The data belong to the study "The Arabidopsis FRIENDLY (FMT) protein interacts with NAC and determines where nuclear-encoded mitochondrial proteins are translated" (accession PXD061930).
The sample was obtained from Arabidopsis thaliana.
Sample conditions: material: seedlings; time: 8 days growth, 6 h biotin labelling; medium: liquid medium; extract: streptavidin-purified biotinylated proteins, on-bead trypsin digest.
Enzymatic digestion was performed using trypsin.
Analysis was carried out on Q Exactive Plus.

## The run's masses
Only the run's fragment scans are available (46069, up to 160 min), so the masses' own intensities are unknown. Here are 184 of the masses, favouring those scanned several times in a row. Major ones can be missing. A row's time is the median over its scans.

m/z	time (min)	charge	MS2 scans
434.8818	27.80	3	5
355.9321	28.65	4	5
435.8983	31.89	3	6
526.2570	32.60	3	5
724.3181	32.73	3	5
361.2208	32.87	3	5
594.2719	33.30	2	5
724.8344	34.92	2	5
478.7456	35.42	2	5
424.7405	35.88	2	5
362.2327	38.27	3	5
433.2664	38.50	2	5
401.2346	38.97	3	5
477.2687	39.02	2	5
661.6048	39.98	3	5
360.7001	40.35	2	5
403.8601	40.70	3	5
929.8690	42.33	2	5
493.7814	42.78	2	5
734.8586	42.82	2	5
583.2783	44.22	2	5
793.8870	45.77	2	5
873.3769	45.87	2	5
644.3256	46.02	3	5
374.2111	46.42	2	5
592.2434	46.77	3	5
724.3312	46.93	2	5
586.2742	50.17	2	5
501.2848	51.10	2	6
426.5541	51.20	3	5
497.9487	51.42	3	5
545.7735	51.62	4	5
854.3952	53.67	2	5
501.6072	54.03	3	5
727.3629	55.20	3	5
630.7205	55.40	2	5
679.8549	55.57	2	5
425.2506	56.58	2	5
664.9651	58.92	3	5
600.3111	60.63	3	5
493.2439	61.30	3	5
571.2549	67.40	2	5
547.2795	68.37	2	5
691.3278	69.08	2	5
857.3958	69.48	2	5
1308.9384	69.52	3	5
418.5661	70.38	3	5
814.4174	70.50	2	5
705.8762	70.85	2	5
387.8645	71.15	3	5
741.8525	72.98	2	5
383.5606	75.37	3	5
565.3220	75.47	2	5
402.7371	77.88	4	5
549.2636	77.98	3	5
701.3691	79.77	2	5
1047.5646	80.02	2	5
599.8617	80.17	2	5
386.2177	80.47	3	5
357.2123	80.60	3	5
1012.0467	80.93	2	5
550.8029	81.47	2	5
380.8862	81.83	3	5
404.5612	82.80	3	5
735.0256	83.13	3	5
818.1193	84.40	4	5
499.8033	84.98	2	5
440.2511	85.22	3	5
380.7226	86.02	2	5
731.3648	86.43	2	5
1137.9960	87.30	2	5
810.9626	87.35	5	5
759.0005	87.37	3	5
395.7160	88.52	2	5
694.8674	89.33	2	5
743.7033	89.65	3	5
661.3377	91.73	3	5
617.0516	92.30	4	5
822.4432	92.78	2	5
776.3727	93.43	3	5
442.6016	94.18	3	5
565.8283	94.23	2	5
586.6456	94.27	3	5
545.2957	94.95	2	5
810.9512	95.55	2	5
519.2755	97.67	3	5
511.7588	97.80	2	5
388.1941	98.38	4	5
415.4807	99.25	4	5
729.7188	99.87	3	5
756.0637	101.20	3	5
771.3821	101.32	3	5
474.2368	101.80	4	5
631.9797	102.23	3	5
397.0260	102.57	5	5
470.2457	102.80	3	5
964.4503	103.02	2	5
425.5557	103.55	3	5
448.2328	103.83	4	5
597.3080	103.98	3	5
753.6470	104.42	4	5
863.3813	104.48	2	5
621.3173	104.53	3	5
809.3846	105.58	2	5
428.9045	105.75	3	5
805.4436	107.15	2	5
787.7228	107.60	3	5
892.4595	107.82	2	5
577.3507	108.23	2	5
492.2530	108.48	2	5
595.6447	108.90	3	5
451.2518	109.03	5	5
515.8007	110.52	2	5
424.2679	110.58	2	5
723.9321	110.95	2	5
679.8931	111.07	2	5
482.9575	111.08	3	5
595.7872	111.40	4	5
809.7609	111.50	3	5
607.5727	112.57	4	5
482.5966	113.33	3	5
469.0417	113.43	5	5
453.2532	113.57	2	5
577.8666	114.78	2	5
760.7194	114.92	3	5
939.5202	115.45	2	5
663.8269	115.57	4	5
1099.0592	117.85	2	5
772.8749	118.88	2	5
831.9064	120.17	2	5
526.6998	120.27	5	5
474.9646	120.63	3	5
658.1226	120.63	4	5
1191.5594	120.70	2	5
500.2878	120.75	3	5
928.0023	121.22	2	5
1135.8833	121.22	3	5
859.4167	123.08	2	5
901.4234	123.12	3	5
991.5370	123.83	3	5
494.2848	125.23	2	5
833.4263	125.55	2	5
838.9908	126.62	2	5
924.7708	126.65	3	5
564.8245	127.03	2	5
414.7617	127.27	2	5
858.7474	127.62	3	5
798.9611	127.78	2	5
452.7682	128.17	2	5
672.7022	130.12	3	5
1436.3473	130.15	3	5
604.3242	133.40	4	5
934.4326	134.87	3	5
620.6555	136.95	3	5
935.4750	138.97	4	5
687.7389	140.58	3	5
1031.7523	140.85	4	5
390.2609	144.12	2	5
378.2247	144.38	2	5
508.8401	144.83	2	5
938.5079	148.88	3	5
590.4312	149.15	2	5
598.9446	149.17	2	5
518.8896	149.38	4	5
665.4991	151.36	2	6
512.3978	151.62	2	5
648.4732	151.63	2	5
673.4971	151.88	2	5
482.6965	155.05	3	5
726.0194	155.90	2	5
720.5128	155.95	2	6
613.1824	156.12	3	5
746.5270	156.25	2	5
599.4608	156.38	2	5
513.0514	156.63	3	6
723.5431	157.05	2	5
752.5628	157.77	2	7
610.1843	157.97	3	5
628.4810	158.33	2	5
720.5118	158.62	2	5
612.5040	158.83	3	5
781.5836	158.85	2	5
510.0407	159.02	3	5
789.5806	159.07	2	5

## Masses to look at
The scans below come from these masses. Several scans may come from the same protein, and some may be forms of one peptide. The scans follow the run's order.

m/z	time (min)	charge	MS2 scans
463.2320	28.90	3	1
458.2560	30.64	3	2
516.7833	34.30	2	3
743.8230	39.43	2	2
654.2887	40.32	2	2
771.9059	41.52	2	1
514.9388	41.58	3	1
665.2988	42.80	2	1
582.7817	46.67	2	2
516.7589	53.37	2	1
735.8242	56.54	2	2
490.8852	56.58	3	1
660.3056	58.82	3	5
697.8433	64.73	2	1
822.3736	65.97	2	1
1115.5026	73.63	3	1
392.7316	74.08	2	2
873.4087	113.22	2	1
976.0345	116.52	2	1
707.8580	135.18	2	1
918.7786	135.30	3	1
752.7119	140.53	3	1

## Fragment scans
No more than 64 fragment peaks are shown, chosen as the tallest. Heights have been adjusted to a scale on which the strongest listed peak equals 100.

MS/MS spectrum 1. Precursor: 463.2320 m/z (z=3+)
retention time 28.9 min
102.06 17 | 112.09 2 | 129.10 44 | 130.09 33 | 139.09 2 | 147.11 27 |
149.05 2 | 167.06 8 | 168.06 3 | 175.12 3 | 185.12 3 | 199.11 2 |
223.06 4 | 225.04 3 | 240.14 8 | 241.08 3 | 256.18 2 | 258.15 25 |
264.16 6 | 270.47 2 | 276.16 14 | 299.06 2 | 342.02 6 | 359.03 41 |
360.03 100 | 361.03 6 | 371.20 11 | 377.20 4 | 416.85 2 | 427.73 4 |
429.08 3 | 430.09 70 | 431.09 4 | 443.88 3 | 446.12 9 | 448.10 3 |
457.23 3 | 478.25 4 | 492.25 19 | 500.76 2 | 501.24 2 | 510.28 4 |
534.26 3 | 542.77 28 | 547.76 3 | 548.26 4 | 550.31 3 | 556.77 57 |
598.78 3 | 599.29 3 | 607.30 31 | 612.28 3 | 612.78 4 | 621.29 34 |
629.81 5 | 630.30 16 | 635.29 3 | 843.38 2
Explained peaks:
  147.11 y1
  276.16 y2
  635.29 y5
  256.18 b2
  371.20 b3
  264.16 b4++
  377.20 b6++
  427.73 b7++
  492.25 b8++
  556.77 b9++
  621.29 b10++
  129.10 y1-H2O
  130.09 y1-NH3
  258.15 y2-H2O
  843.38 y7-H2O
  607.30 y10-H2O++
  510.28 b4-NH3
  547.76 b9-H2O++
  548.26 b9-NH3++
  612.28 b10-H2O++
  612.78 b10-NH3++
  457.23 p-H2O+++
  102.06 immonium E
  112.09 immonium R-NH3
Peptide call: RVDRPETEEEK
Probability correct: 99%
Protein: Eukaryotic translation initiation factor 4B1 (EIF4B1, Q9LIN5)

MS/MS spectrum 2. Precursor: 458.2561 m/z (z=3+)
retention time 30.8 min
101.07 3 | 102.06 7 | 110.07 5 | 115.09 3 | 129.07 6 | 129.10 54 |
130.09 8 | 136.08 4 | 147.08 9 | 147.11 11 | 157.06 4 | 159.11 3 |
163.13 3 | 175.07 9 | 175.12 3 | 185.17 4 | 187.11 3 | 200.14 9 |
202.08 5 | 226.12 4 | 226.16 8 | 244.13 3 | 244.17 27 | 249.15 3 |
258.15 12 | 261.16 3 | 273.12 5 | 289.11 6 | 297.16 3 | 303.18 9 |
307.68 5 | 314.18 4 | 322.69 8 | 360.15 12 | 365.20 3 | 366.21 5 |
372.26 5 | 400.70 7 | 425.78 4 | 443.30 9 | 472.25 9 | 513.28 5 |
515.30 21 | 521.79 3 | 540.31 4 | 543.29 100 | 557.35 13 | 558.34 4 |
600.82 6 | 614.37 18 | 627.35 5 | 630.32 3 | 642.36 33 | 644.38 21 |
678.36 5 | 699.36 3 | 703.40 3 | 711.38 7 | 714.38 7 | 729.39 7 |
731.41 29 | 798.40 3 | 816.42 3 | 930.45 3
Explained peaks:
  147.11 y1
  244.17 y2
  372.26 y3
  443.30 y4
  557.35 y5
  644.38 y6
  322.69 y6++
  731.41 y7
  366.21 y7++
  472.25 b4
  543.29 b5
  642.36 b6
  729.39 b7
  365.20 b7++
  816.42 b8
  129.10 y1-H2O
  130.09 y1-NH3
  226.16 y2-H2O
  540.31 y5-NH3
  627.35 y6-NH3
  314.18 y6-NH3++
  714.38 y7-NH3
  711.38 b7-H2O
  798.40 b8-H2O
  515.30 a5
  614.37 a6
  147.08 int(SS-CO)
  157.06 int(SS-H2O)
  159.11 int(VS-CO)
  175.07 int(SS)
  187.11 int(VS)
  200.14 int(AK)
  202.08 int(SN)
  273.12 int(SNA)
  289.11 int(SSN)
  360.15 int(SSNA)
Peptide call: LRDSAVSSNAKPK
Probability correct: 99%
Protein: Calcyclin-binding protein (At1g30070, F4I4Q9)

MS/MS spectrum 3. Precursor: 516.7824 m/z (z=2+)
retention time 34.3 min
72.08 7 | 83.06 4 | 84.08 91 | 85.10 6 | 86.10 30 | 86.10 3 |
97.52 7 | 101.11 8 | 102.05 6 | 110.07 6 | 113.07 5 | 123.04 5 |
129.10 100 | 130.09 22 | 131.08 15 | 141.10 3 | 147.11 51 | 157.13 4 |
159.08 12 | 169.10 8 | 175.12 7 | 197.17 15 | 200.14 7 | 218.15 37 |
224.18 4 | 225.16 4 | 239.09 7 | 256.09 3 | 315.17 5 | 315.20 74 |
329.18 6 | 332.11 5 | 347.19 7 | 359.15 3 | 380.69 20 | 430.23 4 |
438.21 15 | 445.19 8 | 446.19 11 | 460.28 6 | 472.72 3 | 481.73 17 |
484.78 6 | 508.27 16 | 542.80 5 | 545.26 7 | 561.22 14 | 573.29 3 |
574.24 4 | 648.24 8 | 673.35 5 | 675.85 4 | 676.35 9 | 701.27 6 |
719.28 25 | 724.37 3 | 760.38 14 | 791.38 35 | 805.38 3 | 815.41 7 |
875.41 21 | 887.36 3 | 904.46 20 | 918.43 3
Explained peaks:
  147.11 y1
  218.15 y2
  347.19 y3
  460.28 y4
  676.35 y6
  791.38 y7
  904.46 y8
  573.29 b5
  815.41 b7
  129.10 y1-H2O
  130.09 y1-NH3
  200.14 y2-H2O
  329.18 y3-H2O
  224.18 b2-H2O
  225.16 b2-NH3
  101.11 a1
  508.27 p-NH3++
  332.11 int(DSE)
  445.19 int(IDSE)
  84.08 immonium K-NH3
  86.10 immonium L/I
  102.05 immonium E
Peptide call: KIDSEIEAK
Probability correct: 99%
Protein: Eukaryotic translation initiation factor 4B1 (EIF4B1, Q9LIN5)

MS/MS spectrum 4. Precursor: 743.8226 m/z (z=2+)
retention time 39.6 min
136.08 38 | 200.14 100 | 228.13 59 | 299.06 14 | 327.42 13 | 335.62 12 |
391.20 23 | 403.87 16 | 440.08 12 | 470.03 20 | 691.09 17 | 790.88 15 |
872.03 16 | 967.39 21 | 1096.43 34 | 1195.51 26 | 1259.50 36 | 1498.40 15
Explained peaks:
  967.39 y8
  1096.43 y9
  1259.50 y10
  228.13 b2
  391.20 b3
  1195.51 y10-CH4SO
  200.14 a2
  136.08 immonium Y
Peptide call: NLYEDGDEEM(ox)KK
Probability correct: 90%
Protein: Calcyclin-binding protein (At1g30070, F4I4Q9)

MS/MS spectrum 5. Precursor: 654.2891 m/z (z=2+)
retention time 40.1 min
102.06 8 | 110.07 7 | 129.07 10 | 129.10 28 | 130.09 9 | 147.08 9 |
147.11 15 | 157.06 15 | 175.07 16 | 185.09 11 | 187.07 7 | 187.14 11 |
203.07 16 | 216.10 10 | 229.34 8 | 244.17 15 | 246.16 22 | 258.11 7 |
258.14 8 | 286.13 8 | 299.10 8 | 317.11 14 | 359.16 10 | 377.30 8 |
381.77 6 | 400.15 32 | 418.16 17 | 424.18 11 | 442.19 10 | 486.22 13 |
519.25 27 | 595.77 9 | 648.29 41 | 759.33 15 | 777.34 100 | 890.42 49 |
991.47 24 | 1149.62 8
Explained peaks:
  246.16 y2
  519.25 y5
  648.29 y6
  777.34 y7
  890.42 y8
  991.47 y9
  203.07 b2
  317.11 b3
  418.16 b4
  759.33 y7-H2O
  299.10 b3-H2O
  400.15 b4-H2O
  175.07 a2
  187.07 int(GE)
  216.10 int(NT)
  102.06 immonium E
Peptide call: SDNTLEESGEAR
Probability correct: 99%
Protein: Guanine nucleotide exchange factor SPIKE 1 (SPK1, Q8SAB7)

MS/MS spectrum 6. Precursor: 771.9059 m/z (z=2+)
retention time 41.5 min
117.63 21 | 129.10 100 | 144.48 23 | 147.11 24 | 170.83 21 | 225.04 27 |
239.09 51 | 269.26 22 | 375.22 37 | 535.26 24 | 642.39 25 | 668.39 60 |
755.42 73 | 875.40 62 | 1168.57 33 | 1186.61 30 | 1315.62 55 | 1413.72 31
Explained peaks:
  147.11 y1
  375.22 y3
  668.39 y6
  1186.61 y12
  1315.62 y13
  875.40 b9
  535.26 b11++
  1168.57 b12
  129.10 y1-H2O
Peptide call: KVESGGSETPPVVEK
Probability correct: 90%
Protein: Eukaryotic translation initiation factor 4B1 (EIF4B1, Q9LIN5)

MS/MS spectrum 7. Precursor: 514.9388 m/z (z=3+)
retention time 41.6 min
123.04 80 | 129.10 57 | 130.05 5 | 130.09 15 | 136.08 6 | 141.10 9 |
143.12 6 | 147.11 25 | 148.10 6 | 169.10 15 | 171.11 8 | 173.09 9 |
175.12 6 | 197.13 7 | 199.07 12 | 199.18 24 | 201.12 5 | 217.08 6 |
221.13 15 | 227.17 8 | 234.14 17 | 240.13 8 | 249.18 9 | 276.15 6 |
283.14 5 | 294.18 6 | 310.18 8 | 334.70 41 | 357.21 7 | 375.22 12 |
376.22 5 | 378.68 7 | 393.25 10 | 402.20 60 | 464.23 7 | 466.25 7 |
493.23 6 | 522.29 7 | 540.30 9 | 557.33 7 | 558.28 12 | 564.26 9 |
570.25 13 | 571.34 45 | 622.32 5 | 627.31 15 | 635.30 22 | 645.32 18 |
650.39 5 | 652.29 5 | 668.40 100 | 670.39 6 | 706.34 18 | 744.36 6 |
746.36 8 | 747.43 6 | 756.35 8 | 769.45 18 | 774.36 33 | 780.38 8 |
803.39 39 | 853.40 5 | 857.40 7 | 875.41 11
Same neutral mass as scan 6, in a different charge state and at about the same time. Shared peaks include that scan's b9, y1, y3 and y6.
Explained peaks:
  147.11 y1
  276.15 y2
  375.22 y3
  571.34 y5
  668.40 y6
  334.70 y6++
  769.45 y7
  357.21 b3
  558.28 b6
  645.32 b7
  774.36 b8
  875.41 b9
  129.10 y1-H2O
  130.09 y1-NH3
  650.39 y6-H2O
  376.22 y7-H2O++
  627.31 b7-H2O
  756.35 b8-H2O
  378.68 b8-H2O++
  857.40 b9-H2O
  746.36 a8
  294.18 int(PPV)
  393.25 int(PPVV)
  522.29 int(PPVVE)
Peptide call: KVESGGSETPPVVEK
Probability correct: 99%
Protein: Eukaryotic translation initiation factor 4B1 (EIF4B1, Q9LIN5)
Looks chimeric with: LIPAAASGDSK, charge 2, m/z 515.28; its peaks: b2 227.17, y2 234.14, y6 564.26, y7 635.30, y8 706.34, y9 803.39

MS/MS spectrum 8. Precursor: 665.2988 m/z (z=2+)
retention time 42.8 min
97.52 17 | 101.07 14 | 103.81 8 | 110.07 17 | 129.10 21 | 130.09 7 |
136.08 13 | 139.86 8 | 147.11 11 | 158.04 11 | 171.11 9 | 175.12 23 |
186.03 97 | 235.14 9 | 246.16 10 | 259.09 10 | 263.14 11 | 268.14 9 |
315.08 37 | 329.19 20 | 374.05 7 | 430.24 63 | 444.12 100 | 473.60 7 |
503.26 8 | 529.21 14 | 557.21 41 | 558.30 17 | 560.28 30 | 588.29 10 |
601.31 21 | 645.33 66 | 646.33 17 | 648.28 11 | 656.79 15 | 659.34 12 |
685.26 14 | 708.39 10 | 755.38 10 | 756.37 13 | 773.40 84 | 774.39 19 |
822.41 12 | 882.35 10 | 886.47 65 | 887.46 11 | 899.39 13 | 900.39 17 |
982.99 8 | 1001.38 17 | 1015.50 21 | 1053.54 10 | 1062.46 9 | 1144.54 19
Explained peaks: no ion series assigned
Peptide call: unknown

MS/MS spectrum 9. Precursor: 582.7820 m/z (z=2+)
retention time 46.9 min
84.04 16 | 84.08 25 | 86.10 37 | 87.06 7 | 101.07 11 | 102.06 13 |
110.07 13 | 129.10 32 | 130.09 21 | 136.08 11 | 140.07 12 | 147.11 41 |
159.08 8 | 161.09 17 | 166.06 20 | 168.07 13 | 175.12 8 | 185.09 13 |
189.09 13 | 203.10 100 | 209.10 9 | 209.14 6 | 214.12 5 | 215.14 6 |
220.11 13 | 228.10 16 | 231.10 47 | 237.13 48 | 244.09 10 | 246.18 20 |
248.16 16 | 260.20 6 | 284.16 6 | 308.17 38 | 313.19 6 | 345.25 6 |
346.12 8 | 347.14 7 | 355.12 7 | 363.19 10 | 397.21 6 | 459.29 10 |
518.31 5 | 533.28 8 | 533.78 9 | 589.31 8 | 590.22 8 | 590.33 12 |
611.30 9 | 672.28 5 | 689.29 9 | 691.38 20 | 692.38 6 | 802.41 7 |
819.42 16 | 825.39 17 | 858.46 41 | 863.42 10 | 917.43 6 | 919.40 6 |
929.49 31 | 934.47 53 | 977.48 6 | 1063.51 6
Explained peaks:
  147.11 y1
  246.18 y2
  345.25 y3
  459.29 y4
  590.33 y5
  691.38 y6
  934.47 y8
  1063.51 y9
  231.10 b2
  346.12 b3
  129.10 y1-H2O
  130.09 y1-NH3
  802.41 y7-NH3
  917.43 y8-NH3
  203.10 a2
  313.19 int(NVV)
  347.14 int(TMN)
  84.04 immonium E-H2O
  84.08 immonium K-NH3
  87.06 immonium N
  101.07 immonium Q
  102.06 immonium E
Peptide call: TEDQTMNVVK
Probability correct: 99%
Protein: 1,4-alpha-glucan-branching enzyme 2-2, chloroplastic/amyloplastic (SBE2.2, Q9LZS3)
Looks chimeric with: VHAPEVAVDTK, charge 2, m/z 583.31; its peaks: b2 237.13, y2 248.16, b3 308.17, y3 363.19, y8 858.46, y9 929.49

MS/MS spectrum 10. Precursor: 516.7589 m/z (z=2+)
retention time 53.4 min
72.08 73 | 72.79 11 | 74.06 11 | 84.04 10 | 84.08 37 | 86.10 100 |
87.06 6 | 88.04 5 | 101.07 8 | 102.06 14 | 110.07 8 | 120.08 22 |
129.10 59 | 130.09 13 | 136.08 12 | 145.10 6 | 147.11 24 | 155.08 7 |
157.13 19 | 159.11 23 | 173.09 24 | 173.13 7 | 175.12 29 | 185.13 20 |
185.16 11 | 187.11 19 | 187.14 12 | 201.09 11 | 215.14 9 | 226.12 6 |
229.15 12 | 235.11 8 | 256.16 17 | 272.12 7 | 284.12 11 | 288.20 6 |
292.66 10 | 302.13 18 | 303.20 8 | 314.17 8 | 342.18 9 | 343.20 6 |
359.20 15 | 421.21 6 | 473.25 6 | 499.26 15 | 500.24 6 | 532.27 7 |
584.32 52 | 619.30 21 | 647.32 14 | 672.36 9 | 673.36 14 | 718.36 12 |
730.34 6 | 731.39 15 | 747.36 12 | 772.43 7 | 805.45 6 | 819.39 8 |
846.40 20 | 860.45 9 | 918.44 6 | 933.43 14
Explained peaks:
  175.12 y1
  359.20 y3
  584.32 y5
  292.66 y5++
  731.39 y6
  846.40 y7
  933.43 y8
  187.11 b2
  302.13 b3
  342.18 y3-NH3
  284.12 b3-H2O
  159.11 a2
  72.08 immonium V
  84.04 immonium Q-NH3
  88.04 immonium D
  101.07 immonium Q
  120.08 immonium F
Peptide call: VSDFPQPSR
Probability correct: 99%
Protein: Eukaryotic translation initiation factor 4B1 (EIF4B1, Q9LIN5)

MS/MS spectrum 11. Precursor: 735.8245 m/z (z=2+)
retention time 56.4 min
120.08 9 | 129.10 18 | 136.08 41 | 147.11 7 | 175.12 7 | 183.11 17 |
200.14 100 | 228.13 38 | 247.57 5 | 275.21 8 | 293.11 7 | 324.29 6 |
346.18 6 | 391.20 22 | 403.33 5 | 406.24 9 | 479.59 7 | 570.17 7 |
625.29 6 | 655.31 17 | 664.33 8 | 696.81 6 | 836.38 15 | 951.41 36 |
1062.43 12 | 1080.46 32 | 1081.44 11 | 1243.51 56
Against scan 4, the neutral mass is about 16.00 Da lighter. Shared peaks include that scan's b2 and b3. Shifted by that mass: that scan's y8 to 951.41, y9 to 1080.46, y10 to 1243.51.
Explained peaks:
  147.11 y1
  275.21 y2
  406.24 y3
  664.33 y5
  836.38 y7
  951.41 y8
  1080.46 y9
  1243.51 y10
  228.13 b2
  391.20 b3
  129.10 y1-H2O
  1062.43 y9-H2O
  200.14 a2
  293.11 int(YE)
  136.08 immonium Y
Peptide call: NLYEDGDEEMKK
Probability correct: 99%
Protein: Calcyclin-binding protein (At1g30070, F4I4Q9)

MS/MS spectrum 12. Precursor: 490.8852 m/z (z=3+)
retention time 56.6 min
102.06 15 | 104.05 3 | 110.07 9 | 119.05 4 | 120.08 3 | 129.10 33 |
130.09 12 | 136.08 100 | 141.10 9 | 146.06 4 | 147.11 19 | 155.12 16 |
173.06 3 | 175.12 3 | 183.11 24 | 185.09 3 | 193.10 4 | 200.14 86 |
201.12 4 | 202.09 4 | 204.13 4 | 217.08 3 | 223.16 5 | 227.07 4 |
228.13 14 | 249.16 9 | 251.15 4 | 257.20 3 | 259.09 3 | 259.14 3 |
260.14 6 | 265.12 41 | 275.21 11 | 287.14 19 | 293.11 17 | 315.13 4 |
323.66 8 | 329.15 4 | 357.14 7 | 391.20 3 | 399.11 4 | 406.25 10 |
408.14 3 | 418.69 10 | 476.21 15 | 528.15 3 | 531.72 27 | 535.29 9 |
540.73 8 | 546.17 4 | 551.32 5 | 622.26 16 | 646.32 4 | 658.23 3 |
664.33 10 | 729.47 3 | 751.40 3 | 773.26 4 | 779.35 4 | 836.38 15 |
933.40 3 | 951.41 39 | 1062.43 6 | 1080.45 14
The same neutral mass as scan 11, at another charge and at about the same time. Recurring here: that scan's b3, y1, y2, y3, y5, y7, y8 and y9.
Explained peaks:
  147.11 y1
  275.21 y2
  406.25 y3
  535.29 y4
  664.33 y5
  836.38 y7
  418.69 y7++
  951.41 y8
  476.21 y8++
  1080.45 y9
  540.73 y9++
  622.26 y10++
  228.13 b2
  391.20 b3
  129.10 y1-H2O
  130.09 y1-NH3
  257.20 y2-H2O
  259.14 y4-H2O++
  646.32 y5-H2O
  323.66 y5-H2O++
  933.40 y8-H2O
  1062.43 y9-H2O
  531.72 y9-H2O++
  200.14 a2
  173.06 int(DG)
  259.09 int(EE)
  260.14 int(MK)
  265.12 int(YE-CO)
  293.11 int(YE)
  408.14 int(YED)
  102.06 immonium E
  104.05 immonium M
  136.08 immonium Y
Peptide call: NLYEDGDEEMKK
Probability correct: 99%
Protein: Calcyclin-binding protein (At1g30070, F4I4Q9)

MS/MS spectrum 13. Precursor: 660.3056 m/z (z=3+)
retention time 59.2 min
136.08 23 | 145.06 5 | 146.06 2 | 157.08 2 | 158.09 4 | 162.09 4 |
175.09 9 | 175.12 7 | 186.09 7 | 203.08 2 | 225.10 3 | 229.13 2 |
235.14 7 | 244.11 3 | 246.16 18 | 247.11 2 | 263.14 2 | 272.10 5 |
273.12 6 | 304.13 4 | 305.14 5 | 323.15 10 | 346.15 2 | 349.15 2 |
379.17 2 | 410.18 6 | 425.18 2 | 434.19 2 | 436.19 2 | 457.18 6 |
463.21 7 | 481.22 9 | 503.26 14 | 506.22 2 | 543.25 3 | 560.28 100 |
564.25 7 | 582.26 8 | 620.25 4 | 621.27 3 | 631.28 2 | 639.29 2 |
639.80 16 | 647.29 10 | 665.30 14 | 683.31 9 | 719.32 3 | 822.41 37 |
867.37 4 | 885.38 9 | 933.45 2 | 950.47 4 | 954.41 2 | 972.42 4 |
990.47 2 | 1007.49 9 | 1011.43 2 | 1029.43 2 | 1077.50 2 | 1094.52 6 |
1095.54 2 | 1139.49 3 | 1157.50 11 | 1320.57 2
Explained peaks: no ion series assigned
Peptide call: unknown

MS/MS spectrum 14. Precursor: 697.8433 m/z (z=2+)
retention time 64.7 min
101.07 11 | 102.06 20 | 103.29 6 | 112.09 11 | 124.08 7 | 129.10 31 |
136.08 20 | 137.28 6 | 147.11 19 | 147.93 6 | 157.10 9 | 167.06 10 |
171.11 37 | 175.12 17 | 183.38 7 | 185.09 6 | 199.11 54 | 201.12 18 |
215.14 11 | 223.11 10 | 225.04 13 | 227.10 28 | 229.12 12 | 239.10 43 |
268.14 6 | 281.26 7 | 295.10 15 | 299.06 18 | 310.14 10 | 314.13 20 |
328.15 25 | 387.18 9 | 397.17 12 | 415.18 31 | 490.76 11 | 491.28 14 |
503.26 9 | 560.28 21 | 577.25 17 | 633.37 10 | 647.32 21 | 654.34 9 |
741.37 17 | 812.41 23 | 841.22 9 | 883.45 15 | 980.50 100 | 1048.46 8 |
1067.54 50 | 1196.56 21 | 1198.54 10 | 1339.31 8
Explained peaks:
  147.11 y1
  491.28 y5
  654.34 y6
  741.37 y7
  812.41 y8
  883.45 y9
  980.50 y10
  490.76 y10++
  1067.54 y11
  1196.56 y12
  647.32 y13++
  199.11 b2
  328.15 b3
  415.18 b4
  129.10 y1-H2O
  310.14 b3-H2O
  397.17 b4-H2O
  171.11 a2
  387.18 a4
  157.10 int(SP-CO)
  185.09 int(SP)
  227.10 int(PE)
  314.13 int(PES)
  102.06 immonium E
  136.08 immonium Y
Peptide call: TPESPAASYSSGLK
Probability correct: 99%
Protein: Guanine nucleotide exchange factor SPIKE 1 (SPK1, Q8SAB7)

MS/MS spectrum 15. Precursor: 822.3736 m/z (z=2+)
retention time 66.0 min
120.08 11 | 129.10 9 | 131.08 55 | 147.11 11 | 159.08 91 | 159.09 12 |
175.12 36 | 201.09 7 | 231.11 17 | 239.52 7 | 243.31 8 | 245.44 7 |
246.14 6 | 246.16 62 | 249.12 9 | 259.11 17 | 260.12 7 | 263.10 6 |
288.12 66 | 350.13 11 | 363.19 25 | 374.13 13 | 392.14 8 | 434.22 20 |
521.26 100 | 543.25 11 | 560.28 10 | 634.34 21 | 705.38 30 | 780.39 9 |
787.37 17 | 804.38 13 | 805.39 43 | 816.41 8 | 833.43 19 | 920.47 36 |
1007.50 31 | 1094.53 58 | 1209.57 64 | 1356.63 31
Explained peaks:
  147.11 y1
  363.19 y3
  434.22 y4
  521.26 y5
  634.34 y6
  705.38 y7
  833.43 y8
  920.47 y9
  1007.50 y10
  1094.53 y11
  1209.57 y12
  1356.63 y13
  159.08 b2
  288.12 b3
  129.10 y1-H2O
  816.41 y8-NH3
  131.08 a2
  260.12 a3
  201.09 int(AE)
  350.13 int(FDS)
  120.08 immonium F
Peptide call: SAEFDSSSQAISASEK
Probability correct: 99%
Protein: 1,4-alpha-glucan-branching enzyme 2-2, chloroplastic/amyloplastic (SBE2.2, Q9LZS3)

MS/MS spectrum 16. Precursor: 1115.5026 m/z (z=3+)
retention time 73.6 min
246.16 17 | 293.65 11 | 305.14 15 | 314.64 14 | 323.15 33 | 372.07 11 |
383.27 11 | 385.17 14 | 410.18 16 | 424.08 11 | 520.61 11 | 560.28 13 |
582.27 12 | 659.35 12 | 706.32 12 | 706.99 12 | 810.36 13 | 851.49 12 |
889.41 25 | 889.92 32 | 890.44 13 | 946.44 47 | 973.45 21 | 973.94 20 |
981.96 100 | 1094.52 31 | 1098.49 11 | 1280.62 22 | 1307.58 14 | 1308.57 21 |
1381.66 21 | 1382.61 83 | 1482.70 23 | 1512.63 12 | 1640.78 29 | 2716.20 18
Explained peaks: no ion series assigned
Peptide call: unidentified

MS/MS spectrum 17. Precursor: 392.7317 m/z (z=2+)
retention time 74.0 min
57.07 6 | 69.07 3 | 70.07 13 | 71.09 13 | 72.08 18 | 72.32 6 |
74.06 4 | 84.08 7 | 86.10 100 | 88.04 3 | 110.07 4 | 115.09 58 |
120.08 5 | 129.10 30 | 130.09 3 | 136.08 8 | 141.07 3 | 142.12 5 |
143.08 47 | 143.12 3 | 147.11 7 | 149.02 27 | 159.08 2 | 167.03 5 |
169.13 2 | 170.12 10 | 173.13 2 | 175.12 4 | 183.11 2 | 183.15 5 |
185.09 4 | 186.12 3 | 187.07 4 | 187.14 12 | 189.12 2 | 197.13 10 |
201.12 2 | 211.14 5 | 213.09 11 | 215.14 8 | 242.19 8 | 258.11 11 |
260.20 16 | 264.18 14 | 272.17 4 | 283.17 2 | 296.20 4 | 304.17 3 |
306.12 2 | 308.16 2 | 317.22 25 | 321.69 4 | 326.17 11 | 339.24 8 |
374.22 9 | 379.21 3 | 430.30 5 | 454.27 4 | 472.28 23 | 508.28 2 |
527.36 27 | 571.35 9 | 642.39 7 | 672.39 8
Explained peaks:
  189.12 y2
  317.22 y3
  430.30 y4
  527.36 y5
  264.18 y5++
  642.39 y6
  321.69 y6++
  143.08 b2
  258.11 b3
  115.09 a2
  159.08 int(AD-CO)
  183.15 int(PL-CO)
  185.09 int(DP-CO)
  186.12 int(KG)
  187.07 int(AD)
  211.14 int(PL)
  213.09 int(DP)
  242.19 int(LK)
  326.17 int(DPL)
  339.24 int(PLK)
  454.27 int(DPLK)
  70.07 immonium P
  84.08 immonium K-NH3
  86.10 immonium L/I
  88.04 immonium D
Peptide call: AADPLKGL
Probability correct: 99%
Protein: Calcyclin-binding protein (At1g30070, F4I4Q9)

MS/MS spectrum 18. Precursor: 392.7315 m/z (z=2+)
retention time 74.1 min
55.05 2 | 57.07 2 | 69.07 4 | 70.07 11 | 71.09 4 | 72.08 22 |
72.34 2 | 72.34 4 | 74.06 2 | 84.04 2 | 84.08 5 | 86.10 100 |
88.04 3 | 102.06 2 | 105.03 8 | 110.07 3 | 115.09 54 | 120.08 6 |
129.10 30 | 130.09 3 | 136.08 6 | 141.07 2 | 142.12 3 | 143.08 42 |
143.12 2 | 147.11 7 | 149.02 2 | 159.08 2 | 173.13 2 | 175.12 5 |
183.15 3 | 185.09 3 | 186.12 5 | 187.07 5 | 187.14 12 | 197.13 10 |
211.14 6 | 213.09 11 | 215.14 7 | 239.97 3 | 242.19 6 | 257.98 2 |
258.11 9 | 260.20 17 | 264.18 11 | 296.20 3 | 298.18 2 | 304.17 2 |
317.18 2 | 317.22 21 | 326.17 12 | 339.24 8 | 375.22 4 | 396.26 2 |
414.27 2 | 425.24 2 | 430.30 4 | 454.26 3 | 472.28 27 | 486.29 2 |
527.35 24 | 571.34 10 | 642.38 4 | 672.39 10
The same precursor as scan 17 and at about the same time. Recurring here: scan 17's b2, b3, y3, y4, y5, y5++ and y6.
Explained peaks:
  317.22 y3
  430.30 y4
  527.35 y5
  264.18 y5++
  642.38 y6
  143.08 b2
  258.11 b3
  115.09 a2
  159.08 int(AD-CO)
  183.15 int(PL-CO)
  185.09 int(DP-CO)
  186.12 int(KG)
  187.07 int(AD)
  211.14 int(PL)
  213.09 int(DP)
  242.19 int(LK)
  326.17 int(DPL)
  339.24 int(PLK)
  396.26 int(PLKG)
  454.26 int(DPLK)
  70.07 immonium P
  84.08 immonium K-NH3
  86.10 immonium L/I
  88.04 immonium D
Peptide call: AADPLKGL
Probability correct: 95%
Protein: Calcyclin-binding protein (At1g30070, F4I4Q9)

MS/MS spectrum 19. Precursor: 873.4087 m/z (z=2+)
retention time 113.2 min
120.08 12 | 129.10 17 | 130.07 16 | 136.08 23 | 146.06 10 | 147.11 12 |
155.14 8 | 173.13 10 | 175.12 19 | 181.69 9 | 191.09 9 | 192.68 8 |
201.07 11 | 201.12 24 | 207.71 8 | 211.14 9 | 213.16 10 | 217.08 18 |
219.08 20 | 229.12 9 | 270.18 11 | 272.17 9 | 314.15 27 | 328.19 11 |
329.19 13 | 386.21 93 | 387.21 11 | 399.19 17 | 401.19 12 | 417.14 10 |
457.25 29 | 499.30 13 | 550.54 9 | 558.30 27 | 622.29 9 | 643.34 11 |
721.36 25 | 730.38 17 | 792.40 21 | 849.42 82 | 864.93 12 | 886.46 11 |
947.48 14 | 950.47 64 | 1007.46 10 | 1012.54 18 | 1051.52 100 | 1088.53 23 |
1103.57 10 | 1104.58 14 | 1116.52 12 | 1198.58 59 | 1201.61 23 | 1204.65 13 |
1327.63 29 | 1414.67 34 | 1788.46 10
Explained peaks:
  175.12 y1
  386.21 y4
  457.25 y5
  558.30 y6
  721.36 y7
  792.40 y8
  849.42 y9
  950.47 y10
  1051.52 y11
  1198.58 y12
  1327.63 y13
  1414.67 y14
  219.08 b2
  201.07 b2-H2O
  314.15 b3-H2O
  401.19 b4-H2O
  1007.46 b10-H2O
  191.09 a2
  173.13 int(SL-CO)
  201.12 int(SL)
  217.08 int(SE)
  120.08 immonium F
  136.08 immonium Y
Peptide call: MSLSEFTTGAYTAPGGR
Probability correct: 99%
Protein: Eukaryotic translation initiation factor 4B1 (EIF4B1, Q9LIN5)

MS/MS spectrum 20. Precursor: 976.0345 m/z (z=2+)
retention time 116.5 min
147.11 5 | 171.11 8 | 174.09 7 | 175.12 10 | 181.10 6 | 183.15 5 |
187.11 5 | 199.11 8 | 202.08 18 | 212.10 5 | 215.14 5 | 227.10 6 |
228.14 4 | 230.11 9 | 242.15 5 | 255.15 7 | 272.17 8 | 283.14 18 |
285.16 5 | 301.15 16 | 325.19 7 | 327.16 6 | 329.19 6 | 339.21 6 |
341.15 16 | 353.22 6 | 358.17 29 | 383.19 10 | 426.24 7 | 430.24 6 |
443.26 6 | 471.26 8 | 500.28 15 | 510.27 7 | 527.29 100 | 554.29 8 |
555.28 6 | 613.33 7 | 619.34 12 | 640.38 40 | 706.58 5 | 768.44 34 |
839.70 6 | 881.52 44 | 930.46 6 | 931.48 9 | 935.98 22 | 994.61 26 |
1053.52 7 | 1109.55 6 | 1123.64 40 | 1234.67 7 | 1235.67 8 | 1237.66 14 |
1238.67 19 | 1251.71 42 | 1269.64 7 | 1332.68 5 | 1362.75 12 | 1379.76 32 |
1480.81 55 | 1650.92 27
Explained peaks:
  175.12 y1
  272.17 y2
  329.19 y3
  430.24 y4
  527.29 y5
  640.38 y6
  768.44 y7
  881.52 y8
  994.61 y9
  1123.64 y10
  1251.71 y11
  1379.76 y12
  1480.81 y13
  1650.92 y15
  202.08 b2
  301.15 b3
  358.17 b4
  471.26 b5
  255.15 y2-NH3
  510.27 y5-NH3
  1234.67 y11-NH3
  1362.75 y12-NH3
  283.14 b3-H2O
  341.15 b4-NH3
  554.29 b6-H2O
  1053.52 b10-NH3
  174.09 a2
  443.26 a5
  171.11 int(GL)
  181.10 int(PT-H2O)
  187.11 int(SV)
  199.11 int(PT)
  212.10 int(TQ-H2O)
  215.14 int(LT)
  230.11 int(TQ)
  242.15 int(LQ)
  339.21 int(QLP)
  1235.67 y11-NH3 isotope
Peptide call: NSVGLTQQEILQLPTGPR
Probability correct: 99%
Protein: Eukaryotic translation initiation factor 4B1 (EIF4B1, Q9LIN5)

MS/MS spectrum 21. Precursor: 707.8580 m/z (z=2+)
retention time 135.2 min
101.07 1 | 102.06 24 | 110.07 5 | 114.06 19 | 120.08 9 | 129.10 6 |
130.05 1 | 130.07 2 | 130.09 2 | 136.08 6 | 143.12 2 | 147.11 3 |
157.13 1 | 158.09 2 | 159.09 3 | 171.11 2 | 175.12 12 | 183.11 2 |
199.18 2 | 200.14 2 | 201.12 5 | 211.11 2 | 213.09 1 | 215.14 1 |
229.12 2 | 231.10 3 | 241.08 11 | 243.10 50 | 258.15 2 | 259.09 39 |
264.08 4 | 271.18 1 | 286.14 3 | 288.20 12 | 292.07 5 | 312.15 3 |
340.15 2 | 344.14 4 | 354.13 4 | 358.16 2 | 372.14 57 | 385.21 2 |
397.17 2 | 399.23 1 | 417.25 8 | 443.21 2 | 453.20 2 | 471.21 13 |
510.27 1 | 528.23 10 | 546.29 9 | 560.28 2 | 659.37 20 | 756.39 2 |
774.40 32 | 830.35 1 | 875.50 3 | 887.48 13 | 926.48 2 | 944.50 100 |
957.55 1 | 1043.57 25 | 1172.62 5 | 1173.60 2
Explained peaks:
  175.12 y1
  288.20 y2
  417.25 y3
  546.29 y4
  659.37 y5
  774.40 y6
  887.48 y7
  944.50 y8
  1043.57 y9
  1172.62 y10
  114.06 b1
  243.10 b2
  372.14 b3
  471.21 b4
  528.23 b5
  158.09 y1-NH3
  271.18 y2-NH3
  756.39 y6-H2O
  354.13 b3-H2O
  453.20 b4-H2O
  344.14 a3
  443.21 a4
  143.12 int(GL-CO)
  171.11 int(GL)
  201.12 int(EV-CO)
  211.11 int(EV-H2O)
  229.12 int(EV)
  231.10 int(EE-CO)
  241.08 int(EE-H2O)
  259.09 int(EE)
  286.14 int(EVG)
  340.15 int(EEV-H2O)
  358.16 int(EEV)
  385.21 int(VGLD)
  102.06 immonium E
Peptide call: (ac)-AEEVGLDLEELR
Probability correct: 99%
Protein: Calcyclin-binding protein (At1g30070, F4I4Q9)

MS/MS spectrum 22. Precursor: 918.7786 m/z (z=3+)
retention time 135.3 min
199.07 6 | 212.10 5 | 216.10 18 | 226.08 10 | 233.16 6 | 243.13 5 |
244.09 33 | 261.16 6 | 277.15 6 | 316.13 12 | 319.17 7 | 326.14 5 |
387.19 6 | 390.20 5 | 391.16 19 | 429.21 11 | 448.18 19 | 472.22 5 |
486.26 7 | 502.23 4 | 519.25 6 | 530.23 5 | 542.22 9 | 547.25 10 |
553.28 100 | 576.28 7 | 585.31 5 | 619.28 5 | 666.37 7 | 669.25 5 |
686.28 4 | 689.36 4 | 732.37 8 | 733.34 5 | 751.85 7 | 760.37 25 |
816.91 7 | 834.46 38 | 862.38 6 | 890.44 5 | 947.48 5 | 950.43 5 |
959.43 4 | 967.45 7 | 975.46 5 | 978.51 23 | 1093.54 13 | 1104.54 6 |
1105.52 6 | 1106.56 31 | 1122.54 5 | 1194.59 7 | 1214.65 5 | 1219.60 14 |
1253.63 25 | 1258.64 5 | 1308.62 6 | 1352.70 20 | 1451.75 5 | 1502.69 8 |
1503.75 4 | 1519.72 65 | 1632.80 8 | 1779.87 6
Explained peaks:
  319.17 y3
  553.28 y5
  277.15 y5++
  666.37 y6
  834.46 y8
  978.51 y10
  1093.54 y11
  1194.59 y12
  1308.62 y13
  1519.72 y15
  760.37 y15++
  1632.80 y16
  816.91 y16++
  1779.87 y17
  890.44 y17++
  1104.54 y20++
  244.09 b2
  391.16 b3
  448.18 b4
  547.25 b5
  862.38 b7
  975.46 b8
  1502.69 y15-NH3
  751.85 y15-NH3++
  226.08 b2-H2O
  530.23 b5-NH3
  216.10 a2
  519.25 a5
  212.10 int(PN)
  233.16 int(IF-CO)
  243.13 int(EI)
  261.16 int(IF)
  316.13 int(WE)
  326.14 int(PNN)
  390.20 int(EIF)
  429.21 int(WEI)
  472.22 int(GVWE)
  542.22 int(PNNTD)
  576.28 int(WEIF)
Peptide call: NEFGVWEIFLPNNTDGSPAIPHGSR
Probability correct: 99%
Protein: 1,4-alpha-glucan-branching enzyme 2-2, chloroplastic/amyloplastic (SBE2.2, Q9LZS3)

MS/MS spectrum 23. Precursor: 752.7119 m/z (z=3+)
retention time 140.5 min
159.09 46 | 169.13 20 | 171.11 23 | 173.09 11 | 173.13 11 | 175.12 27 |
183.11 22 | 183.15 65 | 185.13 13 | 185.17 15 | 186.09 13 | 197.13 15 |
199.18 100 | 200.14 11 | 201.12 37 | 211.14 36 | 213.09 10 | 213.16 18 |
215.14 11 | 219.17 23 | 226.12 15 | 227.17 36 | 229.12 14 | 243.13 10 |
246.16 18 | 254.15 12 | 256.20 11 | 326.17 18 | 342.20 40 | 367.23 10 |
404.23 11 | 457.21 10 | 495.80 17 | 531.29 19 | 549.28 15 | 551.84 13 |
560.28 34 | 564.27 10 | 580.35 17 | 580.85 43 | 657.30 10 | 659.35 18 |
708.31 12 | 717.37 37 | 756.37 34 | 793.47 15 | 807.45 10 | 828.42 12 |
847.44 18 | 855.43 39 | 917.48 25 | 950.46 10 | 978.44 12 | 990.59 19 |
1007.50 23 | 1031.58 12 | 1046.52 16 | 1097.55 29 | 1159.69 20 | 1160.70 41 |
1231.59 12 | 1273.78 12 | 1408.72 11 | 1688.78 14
Explained peaks: no ion series assigned
Peptide call: unassigned
Seems to contain ions of: RPSSDNVVLELESIWEQVR, charge 3, m/z 752.73; its peaks: y1 175.12, y4 531.29, y5 717.37, b7 756.37, b8 855.43, y7 917.48, y8 1046.52, b10 1097.55

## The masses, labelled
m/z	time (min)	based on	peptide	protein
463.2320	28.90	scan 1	RVDRPETEEEK	EIF4B1
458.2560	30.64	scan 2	LRDSAVSSNAKPK	Calcyclin-binding protein (F4I4Q9)
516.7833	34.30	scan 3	KIDSEIEAK	EIF4B1
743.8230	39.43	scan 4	NLYEDGDEEM(ox)KK	Calcyclin-binding protein (F4I4Q9)
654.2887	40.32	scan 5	SDNTLEESGEAR	SPK1
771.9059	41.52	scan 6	KVESGGSETPPVVEK	EIF4B1
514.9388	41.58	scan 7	KVESGGSETPPVVEK	EIF4B1
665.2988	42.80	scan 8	not assigned	-
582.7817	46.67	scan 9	TEDQTMNVVK	SBE2.2
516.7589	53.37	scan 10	VSDFPQPSR	EIF4B1
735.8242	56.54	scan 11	NLYEDGDEEMKK	Calcyclin-binding protein (F4I4Q9)
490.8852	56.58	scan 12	NLYEDGDEEMKK	Calcyclin-binding protein (F4I4Q9)
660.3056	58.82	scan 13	not assigned	-
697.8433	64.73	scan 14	TPESPAASYSSGLK	SPK1
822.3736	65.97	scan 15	SAEFDSSSQAISASEK	SBE2.2
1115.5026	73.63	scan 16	not assigned	-
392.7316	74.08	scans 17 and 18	AADPLKGL	Calcyclin-binding protein (F4I4Q9)
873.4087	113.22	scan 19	MSLSEFTTGAYTAPGGR	EIF4B1
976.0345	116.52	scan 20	NSVGLTQQEILQLPTGPR	EIF4B1
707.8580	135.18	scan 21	(ac)-AEEVGLDLEELR	Calcyclin-binding protein (F4I4Q9)
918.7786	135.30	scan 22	NEFGVWEIFLPNNTDGSPAIPHGSR	SBE2.2
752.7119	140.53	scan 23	not assigned	-

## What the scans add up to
- Scans 1, 3, 6, 7, 10, 19 and 20: 6 peptides of Eukaryotic translation initiation factor 4B1 (EIF4B1, Q9LIN5). These scans cover residues 60-94, 159-167, 261-275, 301-309 and 380-390 of its 532 residues.
- Scans 2, 4, 11, 12, 17, 18 and 21: 4 peptides of Calcyclin-binding protein (At1g30070, F4I4Q9). These scans cover residues 2-13, 38-50, 197-208 and 222-229 of its 229 residues.
- Scans 5 and 14: 2 peptides of Guanine nucleotide exchange factor SPIKE 1 (SPK1, Q8SAB7). These scans cover residues 139-152 and 1282-1293 of its 1830 residues.
- Scans 9, 15 and 22: 3 peptides of 1,4-alpha-glucan-branching enzyme 2-2, chloroplastic/amyloplastic (SBE2.2, Q9LZS3). These scans cover residues 50-65, 98-107 and 210-234 of its 805 residues.